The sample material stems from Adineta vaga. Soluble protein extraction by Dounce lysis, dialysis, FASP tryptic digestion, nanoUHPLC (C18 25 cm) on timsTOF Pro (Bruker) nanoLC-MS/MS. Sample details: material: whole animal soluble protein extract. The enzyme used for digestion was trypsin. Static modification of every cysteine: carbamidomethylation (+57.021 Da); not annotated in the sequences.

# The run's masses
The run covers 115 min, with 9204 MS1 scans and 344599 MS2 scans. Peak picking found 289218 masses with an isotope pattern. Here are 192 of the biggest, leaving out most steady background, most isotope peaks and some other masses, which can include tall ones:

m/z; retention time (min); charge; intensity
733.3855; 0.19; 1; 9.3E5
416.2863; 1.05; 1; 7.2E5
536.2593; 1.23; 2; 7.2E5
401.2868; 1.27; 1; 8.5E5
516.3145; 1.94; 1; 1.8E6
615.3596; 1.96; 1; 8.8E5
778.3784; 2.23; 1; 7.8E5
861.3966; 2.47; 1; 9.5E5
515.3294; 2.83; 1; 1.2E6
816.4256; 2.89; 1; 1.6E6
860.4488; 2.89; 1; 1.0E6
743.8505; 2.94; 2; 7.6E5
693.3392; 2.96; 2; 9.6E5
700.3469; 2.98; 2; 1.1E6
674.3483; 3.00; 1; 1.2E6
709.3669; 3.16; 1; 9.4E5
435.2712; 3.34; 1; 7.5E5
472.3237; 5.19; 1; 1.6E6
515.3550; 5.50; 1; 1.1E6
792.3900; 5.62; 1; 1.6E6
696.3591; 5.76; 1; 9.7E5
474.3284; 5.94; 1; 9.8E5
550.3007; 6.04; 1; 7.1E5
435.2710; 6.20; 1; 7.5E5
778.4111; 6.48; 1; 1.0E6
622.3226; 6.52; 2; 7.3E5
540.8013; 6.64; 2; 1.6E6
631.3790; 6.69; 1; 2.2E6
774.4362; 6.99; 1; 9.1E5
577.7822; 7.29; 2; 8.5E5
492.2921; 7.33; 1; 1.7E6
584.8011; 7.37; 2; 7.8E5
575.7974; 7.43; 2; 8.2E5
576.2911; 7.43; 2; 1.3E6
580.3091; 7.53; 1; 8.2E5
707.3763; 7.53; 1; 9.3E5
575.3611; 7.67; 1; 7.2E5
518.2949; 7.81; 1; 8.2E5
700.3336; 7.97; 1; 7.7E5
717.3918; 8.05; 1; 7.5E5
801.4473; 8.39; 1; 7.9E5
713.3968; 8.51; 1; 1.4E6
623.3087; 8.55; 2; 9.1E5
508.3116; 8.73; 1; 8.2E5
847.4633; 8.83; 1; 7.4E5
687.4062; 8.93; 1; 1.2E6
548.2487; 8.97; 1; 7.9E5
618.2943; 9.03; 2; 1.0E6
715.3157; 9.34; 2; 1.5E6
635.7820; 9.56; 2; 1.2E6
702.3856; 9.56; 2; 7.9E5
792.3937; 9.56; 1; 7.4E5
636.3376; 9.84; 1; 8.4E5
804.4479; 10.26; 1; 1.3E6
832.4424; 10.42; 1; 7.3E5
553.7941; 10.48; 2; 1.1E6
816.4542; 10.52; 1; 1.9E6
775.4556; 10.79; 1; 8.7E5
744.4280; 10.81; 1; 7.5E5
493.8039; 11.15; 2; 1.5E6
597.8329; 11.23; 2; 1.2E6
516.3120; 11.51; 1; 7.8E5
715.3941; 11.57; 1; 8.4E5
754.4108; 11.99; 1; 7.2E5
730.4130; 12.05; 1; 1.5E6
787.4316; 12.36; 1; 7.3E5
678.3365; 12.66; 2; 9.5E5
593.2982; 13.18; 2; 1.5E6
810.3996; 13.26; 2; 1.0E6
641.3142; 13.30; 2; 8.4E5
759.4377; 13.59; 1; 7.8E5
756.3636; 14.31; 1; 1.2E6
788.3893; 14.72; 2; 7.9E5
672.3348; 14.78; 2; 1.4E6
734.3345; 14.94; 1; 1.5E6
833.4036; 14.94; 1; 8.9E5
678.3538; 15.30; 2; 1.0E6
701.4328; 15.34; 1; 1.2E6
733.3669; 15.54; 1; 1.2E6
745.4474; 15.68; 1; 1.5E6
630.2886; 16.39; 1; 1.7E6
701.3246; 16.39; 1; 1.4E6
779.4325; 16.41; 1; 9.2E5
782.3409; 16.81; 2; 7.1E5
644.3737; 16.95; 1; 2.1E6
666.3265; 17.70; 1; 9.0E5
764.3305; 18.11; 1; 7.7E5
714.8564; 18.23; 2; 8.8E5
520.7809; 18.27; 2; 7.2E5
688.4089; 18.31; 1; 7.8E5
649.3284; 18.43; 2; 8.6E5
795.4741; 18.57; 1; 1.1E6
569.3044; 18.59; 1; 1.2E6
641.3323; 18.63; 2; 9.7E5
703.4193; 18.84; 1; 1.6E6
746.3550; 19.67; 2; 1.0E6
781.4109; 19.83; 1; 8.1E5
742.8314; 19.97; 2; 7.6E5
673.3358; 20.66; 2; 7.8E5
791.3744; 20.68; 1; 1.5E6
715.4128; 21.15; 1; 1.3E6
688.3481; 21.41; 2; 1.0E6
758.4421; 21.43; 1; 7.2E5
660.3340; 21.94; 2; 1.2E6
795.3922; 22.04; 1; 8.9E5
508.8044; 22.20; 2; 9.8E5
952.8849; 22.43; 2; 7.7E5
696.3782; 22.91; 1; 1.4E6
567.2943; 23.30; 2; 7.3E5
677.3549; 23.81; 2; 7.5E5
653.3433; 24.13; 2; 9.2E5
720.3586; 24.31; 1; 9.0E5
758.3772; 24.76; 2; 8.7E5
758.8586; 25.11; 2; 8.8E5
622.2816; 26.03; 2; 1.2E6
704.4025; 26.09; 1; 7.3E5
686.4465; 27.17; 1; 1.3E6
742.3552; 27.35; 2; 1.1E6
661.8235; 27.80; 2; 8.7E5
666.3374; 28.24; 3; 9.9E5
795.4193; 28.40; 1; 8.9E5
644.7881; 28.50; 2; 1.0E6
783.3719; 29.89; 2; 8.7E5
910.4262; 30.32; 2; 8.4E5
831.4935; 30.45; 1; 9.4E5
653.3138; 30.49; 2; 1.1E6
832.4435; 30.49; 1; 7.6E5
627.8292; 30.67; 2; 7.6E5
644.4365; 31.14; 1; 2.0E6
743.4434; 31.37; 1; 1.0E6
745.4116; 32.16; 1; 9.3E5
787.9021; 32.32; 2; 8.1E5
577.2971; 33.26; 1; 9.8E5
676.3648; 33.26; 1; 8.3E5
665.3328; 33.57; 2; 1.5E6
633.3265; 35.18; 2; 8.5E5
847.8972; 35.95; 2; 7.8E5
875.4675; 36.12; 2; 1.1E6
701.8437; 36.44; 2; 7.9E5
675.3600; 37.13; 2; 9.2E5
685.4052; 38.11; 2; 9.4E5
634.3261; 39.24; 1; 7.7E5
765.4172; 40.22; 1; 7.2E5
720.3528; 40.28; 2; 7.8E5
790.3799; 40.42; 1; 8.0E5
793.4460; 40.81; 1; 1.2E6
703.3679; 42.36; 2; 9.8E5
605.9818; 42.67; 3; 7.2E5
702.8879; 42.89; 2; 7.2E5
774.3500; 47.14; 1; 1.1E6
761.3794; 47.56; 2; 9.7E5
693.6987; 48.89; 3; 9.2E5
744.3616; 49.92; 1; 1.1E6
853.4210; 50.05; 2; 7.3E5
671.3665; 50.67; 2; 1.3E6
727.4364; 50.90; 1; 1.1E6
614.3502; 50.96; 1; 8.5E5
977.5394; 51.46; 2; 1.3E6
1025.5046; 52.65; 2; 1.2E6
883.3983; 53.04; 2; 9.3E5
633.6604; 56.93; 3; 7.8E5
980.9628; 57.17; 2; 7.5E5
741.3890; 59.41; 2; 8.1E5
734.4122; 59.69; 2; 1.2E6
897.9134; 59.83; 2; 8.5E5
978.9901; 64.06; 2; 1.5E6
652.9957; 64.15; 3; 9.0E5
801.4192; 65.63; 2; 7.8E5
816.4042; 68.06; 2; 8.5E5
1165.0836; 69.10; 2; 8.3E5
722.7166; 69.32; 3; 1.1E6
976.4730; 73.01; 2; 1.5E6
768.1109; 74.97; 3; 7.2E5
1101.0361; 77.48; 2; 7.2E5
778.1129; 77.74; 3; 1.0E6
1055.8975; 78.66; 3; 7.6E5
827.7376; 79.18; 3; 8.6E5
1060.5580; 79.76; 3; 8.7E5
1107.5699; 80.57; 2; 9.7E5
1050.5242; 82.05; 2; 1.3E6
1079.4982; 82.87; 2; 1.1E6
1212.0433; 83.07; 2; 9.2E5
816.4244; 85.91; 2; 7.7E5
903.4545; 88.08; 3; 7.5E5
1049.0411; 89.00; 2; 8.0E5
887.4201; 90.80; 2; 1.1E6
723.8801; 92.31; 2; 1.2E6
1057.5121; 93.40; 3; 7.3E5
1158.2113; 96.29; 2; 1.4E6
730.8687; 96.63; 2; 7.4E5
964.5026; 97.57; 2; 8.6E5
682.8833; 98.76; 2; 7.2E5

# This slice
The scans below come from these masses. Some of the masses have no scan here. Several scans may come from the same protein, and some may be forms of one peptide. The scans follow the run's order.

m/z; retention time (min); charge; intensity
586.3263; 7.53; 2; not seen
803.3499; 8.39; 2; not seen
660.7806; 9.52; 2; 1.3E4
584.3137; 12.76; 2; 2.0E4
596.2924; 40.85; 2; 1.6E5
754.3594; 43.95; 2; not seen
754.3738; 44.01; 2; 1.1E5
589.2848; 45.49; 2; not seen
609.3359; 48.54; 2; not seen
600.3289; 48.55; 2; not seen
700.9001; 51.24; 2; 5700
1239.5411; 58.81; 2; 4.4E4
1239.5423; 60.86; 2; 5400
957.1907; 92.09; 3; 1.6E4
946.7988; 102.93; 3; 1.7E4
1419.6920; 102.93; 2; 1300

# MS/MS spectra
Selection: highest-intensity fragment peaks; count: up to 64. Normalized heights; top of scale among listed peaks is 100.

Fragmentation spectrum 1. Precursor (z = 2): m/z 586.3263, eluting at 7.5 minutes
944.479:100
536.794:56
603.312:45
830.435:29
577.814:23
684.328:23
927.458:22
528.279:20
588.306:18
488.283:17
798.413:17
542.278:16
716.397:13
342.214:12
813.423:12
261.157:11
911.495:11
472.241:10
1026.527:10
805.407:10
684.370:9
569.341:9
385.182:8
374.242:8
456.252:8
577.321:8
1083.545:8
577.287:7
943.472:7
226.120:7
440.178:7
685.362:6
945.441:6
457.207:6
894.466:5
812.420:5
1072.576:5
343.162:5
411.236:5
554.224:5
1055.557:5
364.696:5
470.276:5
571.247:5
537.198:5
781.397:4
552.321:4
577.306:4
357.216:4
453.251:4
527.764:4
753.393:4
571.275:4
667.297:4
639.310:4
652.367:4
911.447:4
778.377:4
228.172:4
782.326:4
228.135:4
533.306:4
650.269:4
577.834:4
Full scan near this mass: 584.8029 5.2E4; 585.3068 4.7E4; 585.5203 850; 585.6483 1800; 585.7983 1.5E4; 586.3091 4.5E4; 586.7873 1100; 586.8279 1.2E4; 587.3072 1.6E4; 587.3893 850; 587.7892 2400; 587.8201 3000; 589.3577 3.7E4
Assignment: IKNNVDNLNK, 75%
Interpreted peaks:
- 261.157: y2
- 343.162: DNL internal
- 357.216: y3-NH3
- 374.242: y3
- 453.251: b4-NH3
- 456.252: b8(2+)
- 457.207: DNLN internal
- 470.276: b4
- 488.283: y4
- 552.321: b5-NH3
- 569.341: b5
- 577.321: parent-H2O(2+)
- 577.814: parent-NH3(2+)
- 603.312: y5
- 684.370: b6
- 798.413: b7
- 894.466: b8-NH3
- 911.495: b8

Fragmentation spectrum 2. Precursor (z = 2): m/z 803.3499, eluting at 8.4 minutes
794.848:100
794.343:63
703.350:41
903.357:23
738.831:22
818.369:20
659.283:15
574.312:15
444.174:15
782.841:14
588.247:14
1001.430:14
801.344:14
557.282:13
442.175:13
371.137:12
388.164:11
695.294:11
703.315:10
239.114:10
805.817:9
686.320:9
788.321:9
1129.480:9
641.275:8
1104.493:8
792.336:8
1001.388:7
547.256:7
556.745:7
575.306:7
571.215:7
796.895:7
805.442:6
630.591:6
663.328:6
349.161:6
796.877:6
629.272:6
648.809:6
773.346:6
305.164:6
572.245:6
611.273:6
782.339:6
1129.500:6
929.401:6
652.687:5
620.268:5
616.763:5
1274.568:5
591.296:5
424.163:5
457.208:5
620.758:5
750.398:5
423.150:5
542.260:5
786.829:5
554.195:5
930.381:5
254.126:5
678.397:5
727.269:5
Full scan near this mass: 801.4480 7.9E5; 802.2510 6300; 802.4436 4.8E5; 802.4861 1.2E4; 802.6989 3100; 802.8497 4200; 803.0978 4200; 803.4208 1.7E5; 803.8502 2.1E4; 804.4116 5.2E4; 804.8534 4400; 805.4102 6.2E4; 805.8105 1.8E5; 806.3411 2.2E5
Assignment: EAMQQAEDENRER, 99%
Interpreted peaks:
- 388.164: MQQ internal
- 442.175: b4-H2O
- 444.174: QAED internal
- 457.208: QQAE internal
- 557.282: y4-NH3
- 571.215: b5-NH3
- 574.312: y4
- 588.247: b5
- 629.272: y10-NH3(2+)
- 641.275: b6-H2O
- 659.283: b6
- 686.320: y5-NH3
- 703.315: y11(2+)
- 703.350: y5
- 738.831: y12(2+)
- 788.321: b7
- 794.343: parent-H2O(2+)
- 794.848: parent-NH3(2+)
- 801.344: y6-NH3
- 818.369: y6
- 903.357: b8
- 929.401: y7-H2O
- 930.381: y7-NH3
- 1001.430: y8-NH3
- 1129.480: y9-NH3
- 1274.568: y10

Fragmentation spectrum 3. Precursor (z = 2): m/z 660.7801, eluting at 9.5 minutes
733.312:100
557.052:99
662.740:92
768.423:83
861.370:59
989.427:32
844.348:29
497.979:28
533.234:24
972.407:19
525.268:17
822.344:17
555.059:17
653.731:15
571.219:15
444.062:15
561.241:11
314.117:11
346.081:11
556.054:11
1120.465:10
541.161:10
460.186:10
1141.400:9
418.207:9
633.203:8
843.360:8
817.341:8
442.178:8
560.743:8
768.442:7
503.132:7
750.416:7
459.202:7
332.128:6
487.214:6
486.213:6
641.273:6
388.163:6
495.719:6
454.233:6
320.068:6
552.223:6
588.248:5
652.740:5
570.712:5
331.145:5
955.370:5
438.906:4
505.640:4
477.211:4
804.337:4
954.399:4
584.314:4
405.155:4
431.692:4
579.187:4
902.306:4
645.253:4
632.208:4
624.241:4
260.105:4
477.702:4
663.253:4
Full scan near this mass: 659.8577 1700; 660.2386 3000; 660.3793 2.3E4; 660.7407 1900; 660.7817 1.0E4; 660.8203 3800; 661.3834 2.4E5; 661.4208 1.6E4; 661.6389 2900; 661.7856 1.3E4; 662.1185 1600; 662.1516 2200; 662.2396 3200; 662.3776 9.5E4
Relative to scan 2, this peptide measures about 285.14 Da lighter. Shared peaks include that scan's b5. Shifted by that mass, divided by the ion's charge: scan 2's y5 to 418.207 (y3 here), y6 to 533.234 (y4 here), y10 to 989.427 (y8 here), y11(2+) to 560.743 (y9(2+) here).
Assignment: EAMQQAEDENR, 99%
Interpreted peaks:
- 314.117: b3-H2O
- 331.145: AMQ internal
- 332.128: b3
- 388.163: MQQ internal
- 418.207: y3
- 442.178: b4-H2O
- 459.202: AMQQ internal
- 460.186: b4
- 486.213: y8-H2O(2+)
- 533.234: y4
- 552.223: y9-NH3(2+)
- 560.743: y9(2+)
- 571.219: b5-NH3
- 588.248: b5
- 641.273: b6-H2O
- 645.253: y5-NH3
- 733.312: y6
- 843.360: y7-H2O
- 844.348: y7-NH3
- 861.370: y7
- 972.407: y8-NH3
- 989.427: y8
- 1120.465: y9

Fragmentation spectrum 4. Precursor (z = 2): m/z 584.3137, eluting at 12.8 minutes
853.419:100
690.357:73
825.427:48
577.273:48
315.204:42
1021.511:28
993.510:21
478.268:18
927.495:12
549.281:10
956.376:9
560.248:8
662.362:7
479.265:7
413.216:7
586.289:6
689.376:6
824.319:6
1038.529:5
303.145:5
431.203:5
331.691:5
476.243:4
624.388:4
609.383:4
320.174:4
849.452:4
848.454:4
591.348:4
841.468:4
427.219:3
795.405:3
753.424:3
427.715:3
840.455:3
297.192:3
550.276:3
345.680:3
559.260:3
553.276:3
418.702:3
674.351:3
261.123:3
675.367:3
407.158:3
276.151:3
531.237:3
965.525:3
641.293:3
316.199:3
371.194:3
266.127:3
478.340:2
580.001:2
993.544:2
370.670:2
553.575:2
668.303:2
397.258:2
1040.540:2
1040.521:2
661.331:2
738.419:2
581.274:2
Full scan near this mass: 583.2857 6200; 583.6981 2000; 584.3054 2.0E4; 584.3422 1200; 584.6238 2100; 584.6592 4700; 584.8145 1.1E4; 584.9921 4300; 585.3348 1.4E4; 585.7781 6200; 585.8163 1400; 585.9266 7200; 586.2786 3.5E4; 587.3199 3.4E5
Assignment: YREQIYPAK, 85%
Interpreted peaks:
- 261.123: YP internal
- 297.192: y3-H2O
- 303.145: b2-NH3
- 315.204: y3
- 320.174: b2
- 345.680: b5(2+)
- 371.194: EQI internal
- 418.702: b6-NH3(2+)
- 427.219: b6(2+)
- 431.203: b3-H2O
- 478.268: y4
- 549.281: a4
- 559.260: b4-H2O
- 560.248: b4-NH3
- 577.273: b4
- 591.348: y5
- 662.362: a5
- 690.357: b5
- 825.427: a6
- 848.454: y7
- 849.452: y7 13C
- 853.419: b6
- 993.510: a8
- 1021.511: b8

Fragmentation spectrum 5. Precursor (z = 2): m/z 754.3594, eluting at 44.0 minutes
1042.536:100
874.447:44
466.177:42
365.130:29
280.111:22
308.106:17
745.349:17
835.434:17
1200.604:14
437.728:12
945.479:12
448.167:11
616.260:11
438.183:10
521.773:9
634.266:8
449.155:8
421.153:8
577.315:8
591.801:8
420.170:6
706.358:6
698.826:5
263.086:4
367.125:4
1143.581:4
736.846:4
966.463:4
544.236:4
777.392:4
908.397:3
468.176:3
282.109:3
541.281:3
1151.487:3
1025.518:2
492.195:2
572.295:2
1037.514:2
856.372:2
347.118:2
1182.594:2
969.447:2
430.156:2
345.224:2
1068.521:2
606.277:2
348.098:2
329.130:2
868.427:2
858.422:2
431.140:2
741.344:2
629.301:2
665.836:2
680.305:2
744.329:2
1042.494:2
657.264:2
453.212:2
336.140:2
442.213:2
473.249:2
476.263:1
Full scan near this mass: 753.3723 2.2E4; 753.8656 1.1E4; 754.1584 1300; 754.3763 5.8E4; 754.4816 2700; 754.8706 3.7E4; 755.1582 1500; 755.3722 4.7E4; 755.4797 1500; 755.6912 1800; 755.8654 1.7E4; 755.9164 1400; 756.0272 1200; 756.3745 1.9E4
Assignment: CFGTPAPADTMIAR, 99%
Interpreted peaks:
- 280.111: a2
- 308.106: b2
- 347.118: b3-H2O
- 365.130: b3
- 437.728: y8(2+)
- 438.183: a4
- 448.167: b4-H2O
- 466.177: b4
- 473.249: y9(2+)
- 521.773: y10(2+)
- 572.295: y11(2+)
- 591.801: y12-H2O(2+)
- 616.260: b6-H2O
- 629.301: PADTMI internal
- 634.266: b6
- 665.836: y13-NH3(2+)
- 706.358: y6
- 745.349: parent-H2O(2+)
- 777.392: y7
- 874.447: y8
- 945.479: y9
- 1025.518: y10-NH3
- 1042.536: y10
- 1143.581: y11
- 1182.594: y12-H2O
- 1200.604: y12

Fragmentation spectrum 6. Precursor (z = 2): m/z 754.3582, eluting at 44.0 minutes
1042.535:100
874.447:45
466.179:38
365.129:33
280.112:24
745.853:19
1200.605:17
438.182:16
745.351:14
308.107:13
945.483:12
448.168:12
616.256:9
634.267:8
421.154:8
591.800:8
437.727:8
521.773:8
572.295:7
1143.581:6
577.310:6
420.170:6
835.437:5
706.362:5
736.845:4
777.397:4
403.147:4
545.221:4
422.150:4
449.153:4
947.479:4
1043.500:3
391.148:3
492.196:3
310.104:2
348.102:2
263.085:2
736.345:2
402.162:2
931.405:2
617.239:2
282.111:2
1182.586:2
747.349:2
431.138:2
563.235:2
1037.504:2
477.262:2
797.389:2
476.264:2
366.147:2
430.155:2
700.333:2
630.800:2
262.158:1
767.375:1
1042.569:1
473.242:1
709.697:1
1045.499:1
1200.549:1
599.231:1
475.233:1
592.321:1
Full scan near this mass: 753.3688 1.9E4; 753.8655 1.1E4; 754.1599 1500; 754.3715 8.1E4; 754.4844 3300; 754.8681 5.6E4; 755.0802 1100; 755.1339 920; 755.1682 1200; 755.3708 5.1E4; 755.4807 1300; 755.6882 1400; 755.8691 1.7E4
Same precursor as scan 5 and at about the same time. The peaks in common include scan 5's y8(2+), y9, y9(2+), y10, y10(2+), y11, y11(2+) and y12.
Assignment: CFGTPAPADTMIAR, 99%
Interpreted peaks:
- 280.112: a2
- 308.107: b2
- 365.129: b3
- 437.727: y8(2+)
- 438.182: a4
- 448.168: b4-H2O
- 466.179: b4
- 473.242: y9(2+)
- 521.773: y10(2+)
- 545.221: b5-H2O
- 563.235: b5
- 572.295: y11(2+)
- 591.800: y12-H2O(2+)
- 616.256: b6-H2O
- 634.267: b6
- 706.362: y6
- 745.351: parent-H2O(2+)
- 745.853: parent-NH3(2+)
- 777.397: y7
- 874.447: y8
- 945.483: y9
- 1042.535: y10
- 1143.581: y11
- 1182.586: y12-H2O
- 1200.605: y12

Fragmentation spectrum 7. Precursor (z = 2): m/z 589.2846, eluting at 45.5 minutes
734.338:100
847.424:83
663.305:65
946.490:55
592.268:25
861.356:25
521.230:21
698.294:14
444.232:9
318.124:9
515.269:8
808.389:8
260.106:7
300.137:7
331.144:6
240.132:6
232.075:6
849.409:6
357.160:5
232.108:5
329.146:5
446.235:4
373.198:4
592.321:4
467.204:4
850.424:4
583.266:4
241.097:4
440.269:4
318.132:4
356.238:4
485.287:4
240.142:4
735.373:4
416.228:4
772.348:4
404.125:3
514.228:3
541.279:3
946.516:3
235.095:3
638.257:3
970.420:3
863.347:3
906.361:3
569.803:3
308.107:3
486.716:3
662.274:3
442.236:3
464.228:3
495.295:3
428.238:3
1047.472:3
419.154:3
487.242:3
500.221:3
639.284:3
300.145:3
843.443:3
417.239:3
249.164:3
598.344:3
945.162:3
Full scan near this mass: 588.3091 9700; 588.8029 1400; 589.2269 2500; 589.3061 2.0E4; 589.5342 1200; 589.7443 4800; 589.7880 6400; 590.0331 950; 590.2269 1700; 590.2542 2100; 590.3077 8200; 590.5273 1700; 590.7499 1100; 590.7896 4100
Assignment: ACVLAAAWCR, 99%
Interpreted peaks:
- 232.075: b2
- 260.106: CV internal
- 318.124: y2-NH3
- 331.144: b3
- 444.232: b4
- 515.269: b5
- 521.230: y3
- 592.268: y4
- 663.305: y5
- 734.338: y6
- 847.424: y7
- 946.490: y8

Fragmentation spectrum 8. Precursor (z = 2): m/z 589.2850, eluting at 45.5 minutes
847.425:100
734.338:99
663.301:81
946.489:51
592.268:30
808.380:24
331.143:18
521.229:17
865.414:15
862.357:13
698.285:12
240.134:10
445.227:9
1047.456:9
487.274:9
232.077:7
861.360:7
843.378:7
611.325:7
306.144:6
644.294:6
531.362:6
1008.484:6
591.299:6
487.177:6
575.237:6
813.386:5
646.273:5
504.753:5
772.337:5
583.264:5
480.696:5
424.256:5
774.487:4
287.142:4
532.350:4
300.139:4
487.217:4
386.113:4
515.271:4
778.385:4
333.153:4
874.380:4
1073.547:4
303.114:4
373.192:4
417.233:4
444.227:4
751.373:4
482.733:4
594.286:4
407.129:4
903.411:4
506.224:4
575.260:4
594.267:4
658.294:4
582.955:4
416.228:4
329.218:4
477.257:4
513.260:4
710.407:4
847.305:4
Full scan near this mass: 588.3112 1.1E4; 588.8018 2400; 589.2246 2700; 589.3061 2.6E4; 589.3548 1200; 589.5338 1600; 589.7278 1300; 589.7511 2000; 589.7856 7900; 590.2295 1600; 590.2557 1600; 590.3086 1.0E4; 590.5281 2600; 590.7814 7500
Same precursor as scan 7 and at about the same time. Recurring here: scan 7's b4, b5, y3, y4, y5, y6, y7 and y8.
Assignment: ACVLAAAWCR, 99%
Interpreted peaks:
- 232.077: b2
- 331.143: b3
- 373.192: CVL internal
- 444.227: b4
- 515.271: b5
- 521.229: y3
- 575.237: y4-NH3
- 592.268: y4
- 646.273: y5-NH3
- 663.301: y5
- 734.338: y6
- 847.425: y7
- 946.489: y8

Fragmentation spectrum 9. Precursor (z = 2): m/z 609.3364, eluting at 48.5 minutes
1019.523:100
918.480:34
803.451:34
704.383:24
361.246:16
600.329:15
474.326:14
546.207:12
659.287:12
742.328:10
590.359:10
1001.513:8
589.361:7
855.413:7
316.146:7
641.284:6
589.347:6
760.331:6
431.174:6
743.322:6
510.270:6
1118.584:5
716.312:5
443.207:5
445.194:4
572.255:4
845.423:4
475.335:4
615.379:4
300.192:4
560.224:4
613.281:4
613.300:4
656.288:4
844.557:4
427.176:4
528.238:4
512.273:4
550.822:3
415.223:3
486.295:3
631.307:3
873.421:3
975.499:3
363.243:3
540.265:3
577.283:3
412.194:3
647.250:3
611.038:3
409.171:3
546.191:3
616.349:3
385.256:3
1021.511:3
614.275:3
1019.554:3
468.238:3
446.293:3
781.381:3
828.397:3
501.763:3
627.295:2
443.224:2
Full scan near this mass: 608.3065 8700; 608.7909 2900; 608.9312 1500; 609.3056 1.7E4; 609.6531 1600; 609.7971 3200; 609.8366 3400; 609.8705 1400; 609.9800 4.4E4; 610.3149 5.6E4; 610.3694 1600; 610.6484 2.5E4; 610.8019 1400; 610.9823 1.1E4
Assignment: VVTDVDDITLK, 99%
Interpreted peaks:
- 300.192: b3
- 361.246: y3
- 415.223: b4
- 431.174: TDVD internal
- 445.194: DDIT internal
- 474.326: y4
- 501.763: y9-NH3(2+)
- 510.270: y9(2+)
- 589.361: y5
- 600.329: parent-H2O(2+)
- 704.383: y6
- 803.451: y7
- 918.480: y8
- 1001.513: y9-H2O
- 1019.523: y9
- 1118.584: y10

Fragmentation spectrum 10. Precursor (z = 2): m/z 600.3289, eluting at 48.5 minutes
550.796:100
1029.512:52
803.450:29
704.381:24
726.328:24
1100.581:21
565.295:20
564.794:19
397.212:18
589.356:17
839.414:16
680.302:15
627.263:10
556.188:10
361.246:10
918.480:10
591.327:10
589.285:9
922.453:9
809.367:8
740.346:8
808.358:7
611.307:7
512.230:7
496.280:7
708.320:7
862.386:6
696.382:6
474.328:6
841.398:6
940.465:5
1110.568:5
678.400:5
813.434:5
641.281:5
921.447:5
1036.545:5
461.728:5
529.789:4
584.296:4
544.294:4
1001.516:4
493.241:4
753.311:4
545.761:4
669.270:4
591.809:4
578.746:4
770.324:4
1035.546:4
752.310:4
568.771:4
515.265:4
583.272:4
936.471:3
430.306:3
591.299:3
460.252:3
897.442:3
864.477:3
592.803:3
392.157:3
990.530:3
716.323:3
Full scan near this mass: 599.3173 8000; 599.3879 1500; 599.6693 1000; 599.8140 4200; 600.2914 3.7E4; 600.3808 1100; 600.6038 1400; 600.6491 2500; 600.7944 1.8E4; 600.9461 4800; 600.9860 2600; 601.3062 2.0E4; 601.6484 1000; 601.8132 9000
Compared with scan 9, the neutral mass is about 18.02 Da lighter. Shared peaks include scan 9's y3, y4, y5, y6, y7 and y8. Shifted by that mass: scan 9's b4 to 397.212, y9 to 1001.516, y10 to 1100.581.
Assignment: VVT[-18.0106]DVDDITLK, 85%
Interpreted peaks:
- 361.246: y3
- 397.212: b4
- 474.328: y4
- 496.280: b5
- 550.796: y10(2+)
- 589.356: y5
- 591.327: parent-H2O(2+)
- 591.809: parent-NH3(2+)
- 611.307: b6
- 704.381: y6
- 708.320: b7-H2O
- 726.328: b7
- 803.450: y7
- 839.414: b8
- 918.480: y8
- 922.453: b9-H2O
- 940.465: b9
- 1001.516: y9
- 1035.546: b10-H2O
- 1036.545: b10-H2O 13C
- 1100.581: y10

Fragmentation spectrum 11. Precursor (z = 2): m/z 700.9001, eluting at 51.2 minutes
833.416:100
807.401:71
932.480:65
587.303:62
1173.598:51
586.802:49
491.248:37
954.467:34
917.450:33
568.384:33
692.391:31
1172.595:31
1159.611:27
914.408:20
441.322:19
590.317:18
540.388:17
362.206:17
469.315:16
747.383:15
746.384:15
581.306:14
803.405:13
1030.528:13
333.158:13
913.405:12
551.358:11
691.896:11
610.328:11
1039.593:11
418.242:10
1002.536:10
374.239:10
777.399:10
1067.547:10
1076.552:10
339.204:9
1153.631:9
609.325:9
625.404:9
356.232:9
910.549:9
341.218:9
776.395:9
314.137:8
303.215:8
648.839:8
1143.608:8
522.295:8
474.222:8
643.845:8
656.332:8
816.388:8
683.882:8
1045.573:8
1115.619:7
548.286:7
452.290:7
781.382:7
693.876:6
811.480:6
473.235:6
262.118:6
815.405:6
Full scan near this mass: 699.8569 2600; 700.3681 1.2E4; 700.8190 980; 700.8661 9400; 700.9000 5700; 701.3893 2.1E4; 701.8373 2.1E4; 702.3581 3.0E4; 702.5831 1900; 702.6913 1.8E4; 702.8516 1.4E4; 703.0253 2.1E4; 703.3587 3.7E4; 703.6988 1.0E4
Assignment: KLNLVGWVENTK, 99%
Interpreted peaks:
- 339.204: b3-NH3
- 341.218: LNL internal
- 356.232: b3
- 362.206: y3
- 441.322: a4
- 452.290: b4-NH3
- 469.315: b4
- 473.235: y4-H2O
- 474.222: y4-NH3
- 491.248: y4
- 540.388: a5
- 551.358: b5-NH3
- 568.384: b5
- 590.317: y5
- 625.404: b6
- 691.896: parent-H2O(2+)
- 692.391: parent-NH3(2+)
- 776.395: y6
- 811.480: b7
- 815.405: y7-H2O
- 816.388: y7-NH3
- 833.416: y7
- 910.549: b8
- 932.480: y8
- 1039.593: b9
- 1045.573: y9
- 1153.631: b10
- 1159.611: y10

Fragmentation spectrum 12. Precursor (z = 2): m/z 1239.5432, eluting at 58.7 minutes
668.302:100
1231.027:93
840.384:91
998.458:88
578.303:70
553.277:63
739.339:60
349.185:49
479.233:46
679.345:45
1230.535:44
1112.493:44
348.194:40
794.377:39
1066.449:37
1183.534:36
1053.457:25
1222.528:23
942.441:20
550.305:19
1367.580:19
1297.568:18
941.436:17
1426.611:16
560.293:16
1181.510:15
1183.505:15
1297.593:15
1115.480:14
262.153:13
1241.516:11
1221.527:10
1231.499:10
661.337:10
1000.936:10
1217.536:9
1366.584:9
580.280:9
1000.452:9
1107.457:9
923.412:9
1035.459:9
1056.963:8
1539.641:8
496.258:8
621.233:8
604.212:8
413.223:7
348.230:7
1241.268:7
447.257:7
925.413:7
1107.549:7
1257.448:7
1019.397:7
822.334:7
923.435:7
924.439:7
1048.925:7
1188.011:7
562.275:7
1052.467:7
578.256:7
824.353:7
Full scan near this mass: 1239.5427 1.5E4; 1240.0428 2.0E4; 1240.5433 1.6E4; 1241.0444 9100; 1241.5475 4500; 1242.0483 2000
Assignment: TFVMVTDEEEN[+0.9840]ADGKTADGFSGR with an M+1 precursor, 40%; TFVMVTDEEENADGKTADGFSGR with an M+2 precursor, 30%
Interpreted peaks (first sequence):
- 348.194: b3
- 479.233: b4
- 550.305: a5
- 560.293: b5-H2O
- 578.303: b5
- 661.337: b6-H2O
- 679.345: b6
- 794.377: b7
- 923.412: b8
- 1052.467: b9
- 1181.510: b10
- 1230.535: parent-NH3(2+)
- 1231.027: parent-NH3(2+) 13C
- 1367.580: b12
- 1539.641: b14

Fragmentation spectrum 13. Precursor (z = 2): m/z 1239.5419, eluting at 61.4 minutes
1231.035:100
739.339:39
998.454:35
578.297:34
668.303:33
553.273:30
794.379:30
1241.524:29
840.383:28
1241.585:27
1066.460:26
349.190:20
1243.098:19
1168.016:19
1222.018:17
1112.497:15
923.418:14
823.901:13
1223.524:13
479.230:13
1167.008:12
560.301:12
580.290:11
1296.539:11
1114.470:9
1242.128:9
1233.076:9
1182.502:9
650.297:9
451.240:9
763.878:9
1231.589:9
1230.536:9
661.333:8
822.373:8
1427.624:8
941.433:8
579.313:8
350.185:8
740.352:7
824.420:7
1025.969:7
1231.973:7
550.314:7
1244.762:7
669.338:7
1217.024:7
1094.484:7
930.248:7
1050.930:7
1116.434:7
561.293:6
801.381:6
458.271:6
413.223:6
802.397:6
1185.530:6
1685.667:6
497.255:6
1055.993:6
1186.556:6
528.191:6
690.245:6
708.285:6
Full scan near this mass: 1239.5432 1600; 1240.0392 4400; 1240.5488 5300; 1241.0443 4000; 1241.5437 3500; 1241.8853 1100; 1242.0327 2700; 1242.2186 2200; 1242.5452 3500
Assignment: TFVMVTDEEEN[+0.9840]ADGKTADGFSGR with an M+1 precursor, 45%
Interpreted peaks:
- 451.240: a4
- 479.230: b4
- 578.297: b5
- 661.333: b6-H2O
- 794.379: b7
- 923.418: b8
- 1114.470: b21-H2O(2+)
- 1230.536: parent-NH3(2+)
- 1231.035: parent-NH3(2+) 13C
- 1296.539: b11

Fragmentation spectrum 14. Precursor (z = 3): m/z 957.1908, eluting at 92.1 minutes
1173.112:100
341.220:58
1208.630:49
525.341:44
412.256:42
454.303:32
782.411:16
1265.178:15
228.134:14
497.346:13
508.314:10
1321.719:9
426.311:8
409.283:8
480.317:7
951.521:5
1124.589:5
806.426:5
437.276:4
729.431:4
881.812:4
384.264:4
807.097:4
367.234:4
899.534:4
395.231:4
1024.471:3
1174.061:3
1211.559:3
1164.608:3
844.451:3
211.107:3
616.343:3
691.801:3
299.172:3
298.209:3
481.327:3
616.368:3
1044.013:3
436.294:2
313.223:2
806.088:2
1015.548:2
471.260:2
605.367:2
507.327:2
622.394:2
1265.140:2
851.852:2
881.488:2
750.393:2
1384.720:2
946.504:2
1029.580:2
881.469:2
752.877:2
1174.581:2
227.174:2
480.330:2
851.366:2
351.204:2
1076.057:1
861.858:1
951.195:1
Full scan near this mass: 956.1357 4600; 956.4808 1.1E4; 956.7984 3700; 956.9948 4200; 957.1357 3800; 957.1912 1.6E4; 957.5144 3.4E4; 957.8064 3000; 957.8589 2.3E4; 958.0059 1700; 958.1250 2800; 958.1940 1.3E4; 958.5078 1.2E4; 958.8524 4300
Assignment: INLIAPPLYVVTATCLDRNEGLDALK, 90%
Interpreted peaks:
- 211.107: b2-NH3
- 227.174: LI internal
- 228.134: b2
- 313.223: a3
- 341.220: b3
- 412.256: NLIA internal
- 426.311: a4
- 436.294: b4-H2O
- 437.276: b4-NH3
- 454.303: b4
- 471.260: PPLY internal
- 497.346: a5
- 507.327: b5-H2O
- 508.314: b5-NH3
- 525.341: b5
- 605.367: b6-NH3
- 616.368: y6
- 622.394: b6
- 752.877: y13(2+)
- 951.195: parent-H2O(3+)
- 951.521: parent-NH3(3+)
- 1015.548: y9
- 1076.057: y19(2+)
- 1124.589: y20(2+)
- 1164.608: y21-NH3(2+)
- 1173.112: y21(2+)
- 1208.630: y22(2+)
- 1265.178: y23(2+)
- 1321.719: y24(2+)

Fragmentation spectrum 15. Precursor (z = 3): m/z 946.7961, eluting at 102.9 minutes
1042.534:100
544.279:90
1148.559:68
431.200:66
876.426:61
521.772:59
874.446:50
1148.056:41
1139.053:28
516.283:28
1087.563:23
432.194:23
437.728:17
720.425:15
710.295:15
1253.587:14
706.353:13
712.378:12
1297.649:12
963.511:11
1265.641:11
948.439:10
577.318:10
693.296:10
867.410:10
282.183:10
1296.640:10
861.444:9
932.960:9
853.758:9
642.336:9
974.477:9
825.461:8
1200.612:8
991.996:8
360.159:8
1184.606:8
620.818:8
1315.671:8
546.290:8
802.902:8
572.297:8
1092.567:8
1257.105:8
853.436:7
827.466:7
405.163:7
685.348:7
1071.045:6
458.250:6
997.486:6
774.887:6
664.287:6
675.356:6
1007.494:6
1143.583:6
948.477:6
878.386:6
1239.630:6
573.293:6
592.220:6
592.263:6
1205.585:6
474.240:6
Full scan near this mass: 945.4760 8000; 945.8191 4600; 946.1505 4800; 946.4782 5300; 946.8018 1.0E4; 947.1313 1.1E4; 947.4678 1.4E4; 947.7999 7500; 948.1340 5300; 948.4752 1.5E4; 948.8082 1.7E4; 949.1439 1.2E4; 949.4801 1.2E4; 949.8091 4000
Relative to scan 5, the neutral mass is about 1330.66 Da heavier. Shared peaks include scan 5's y6, y8, y8(2+), y10, y10(2+), y11, y11(2+) and y12.
Assignment: DFPALPWFLPFCFGTPAPADTMIAR, 90%
Interpreted peaks:
- 282.183: PAL internal
- 360.159: b3
- 405.163: PFC internal
- 431.200: b4
- 437.728: y8(2+)
- 516.283: a5
- 521.772: y10(2+)
- 544.279: b5
- 572.297: y11(2+)
- 706.353: y6
- 710.295: PFCFGT internal
- 712.378: PALPWF internal
- 867.410: y16-H2O(2+)
- 874.446: y8
- 876.426: y16(2+)
- 932.960: y17(2+)
- 974.477: b8
- 997.486: y18-H2O(2+)
- 1042.534: y10
- 1087.563: b9
- 1139.053: y20-H2O(2+)
- 1143.583: y11
- 1148.056: y20(2+)
- 1148.559: y20(2+) 13C
- 1184.606: b10
- 1200.612: y12

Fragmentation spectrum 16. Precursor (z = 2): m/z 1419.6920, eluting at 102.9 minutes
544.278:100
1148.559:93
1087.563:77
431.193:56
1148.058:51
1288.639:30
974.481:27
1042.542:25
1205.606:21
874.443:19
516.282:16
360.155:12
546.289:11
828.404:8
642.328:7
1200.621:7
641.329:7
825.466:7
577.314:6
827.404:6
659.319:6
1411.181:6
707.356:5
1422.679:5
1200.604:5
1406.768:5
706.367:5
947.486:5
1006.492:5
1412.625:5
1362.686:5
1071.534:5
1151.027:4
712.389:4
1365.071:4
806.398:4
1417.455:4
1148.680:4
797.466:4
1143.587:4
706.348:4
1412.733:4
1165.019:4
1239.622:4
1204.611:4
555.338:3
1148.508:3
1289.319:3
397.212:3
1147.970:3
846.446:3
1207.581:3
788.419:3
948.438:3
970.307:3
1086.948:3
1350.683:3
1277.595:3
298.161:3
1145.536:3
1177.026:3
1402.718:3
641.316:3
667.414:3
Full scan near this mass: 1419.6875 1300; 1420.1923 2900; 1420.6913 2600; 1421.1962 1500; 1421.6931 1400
The same neutral mass as scan 15, in a different charge state and at about the same time. The peaks in common include that scan's b8, b9, y6, y8, y10, y11, y12 and y20(2+).
Assignment: DFPALPWFLPFCFGTPAPADTMIAR, 99%
Interpreted peaks:
- 360.155: b3
- 431.193: b4
- 516.282: a5
- 544.278: b5
- 641.329: b6
- 706.348: y6
- 827.404: b7
- 874.443: y8
- 974.481: b8
- 1006.492: y18(2+)
- 1042.542: y10
- 1087.563: b9
- 1143.587: y11
- 1148.058: y20(2+)
- 1148.559: y20(2+) 13C
- 1200.604: y12
- 1204.611: y21(2+)
- 1288.639: y23(2+)
- 1411.181: parent-NH3(2+)

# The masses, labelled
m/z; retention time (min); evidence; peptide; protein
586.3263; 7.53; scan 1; IKNNVDNLNK (uncertain); a variant or close relative of Uncharacterized protein (A0A814ZQL0), if the peptide is right
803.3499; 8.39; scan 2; EAMQQAEDENRER; Eukaryotic translation initiation factor 2 subunit 1 (A0A815TPX8)
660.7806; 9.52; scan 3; EAMQQAEDENR; Eukaryotic translation initiation factor 2 subunit 1 (A0A815TPX8)
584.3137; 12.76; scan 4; YREQIYPAK; a variant or close relative of Uncharacterized protein (A0A814ZQL0)
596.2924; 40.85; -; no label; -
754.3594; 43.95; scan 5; CFGTPAPADTMIAR; a variant or close relative of Uncharacterized protein (A0A814ZQL0)
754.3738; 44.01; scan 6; CFGTPAPADTMIAR; a variant or close relative of Uncharacterized protein (A0A814ZQL0)
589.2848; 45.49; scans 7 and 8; ACVLAAAWCR; a variant or close relative of Uncharacterized protein (A0A814ZQL0)
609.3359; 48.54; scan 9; VVTDVDDITLK; Eukaryotic translation initiation factor 2 subunit 1 (A0A815TPX8)
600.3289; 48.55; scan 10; VVT[-18.0106]DVDDITLK; Eukaryotic translation initiation factor 2 subunit 1 (A0A815TPX8)
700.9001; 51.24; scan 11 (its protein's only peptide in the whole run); KLNLVGWVENTK; acylphosphatase (A0A815QME5) (rests on one peptide)
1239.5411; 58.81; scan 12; TFVMVTDEEEN[+0.9840]ADGKTADGFSGR with an M+1 precursor (only a guess); a variant or close relative of Uncharacterized protein (A0A814ZQL0), if the peptide is right
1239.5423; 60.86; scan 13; TFVMVTDEEEN[+0.9840]ADGKTADGFSGR with an M+1 precursor (only a guess); a variant or close relative of Uncharacterized protein (A0A814ZQL0), if the peptide is right
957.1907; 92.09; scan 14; INLIAPPLYVVTATCLDRNEGLDALK; Eukaryotic translation initiation factor 2 subunit 1 (A0A815TPX8)
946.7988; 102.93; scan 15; DFPALPWFLPFCFGTPAPADTMIAR; a variant or close relative of Uncharacterized protein (A0A814ZQL0)
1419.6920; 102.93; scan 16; DFPALPWFLPFCFGTPAPADTMIAR; a variant or close relative of Uncharacterized protein (A0A814ZQL0)

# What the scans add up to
- Scans 2, 3, 9, 10 and 14: 4 peptides of Eukaryotic translation initiation factor 2 subunit 1 (XAT740_LOCUS40053, A0A815TPX8, Adineta ricciae). These scans cover residues 225-250 and 275-298 of its 359 residues.
- Scans 4, 5, 6, 7, 8, 15 and 16: 4 peptides of Uncharacterized protein (EDS130_LOCUS27647, A0A814ZQL0, Adineta ricciae) or of its close relatives. Scans 1, 12 and 13 may belong here too.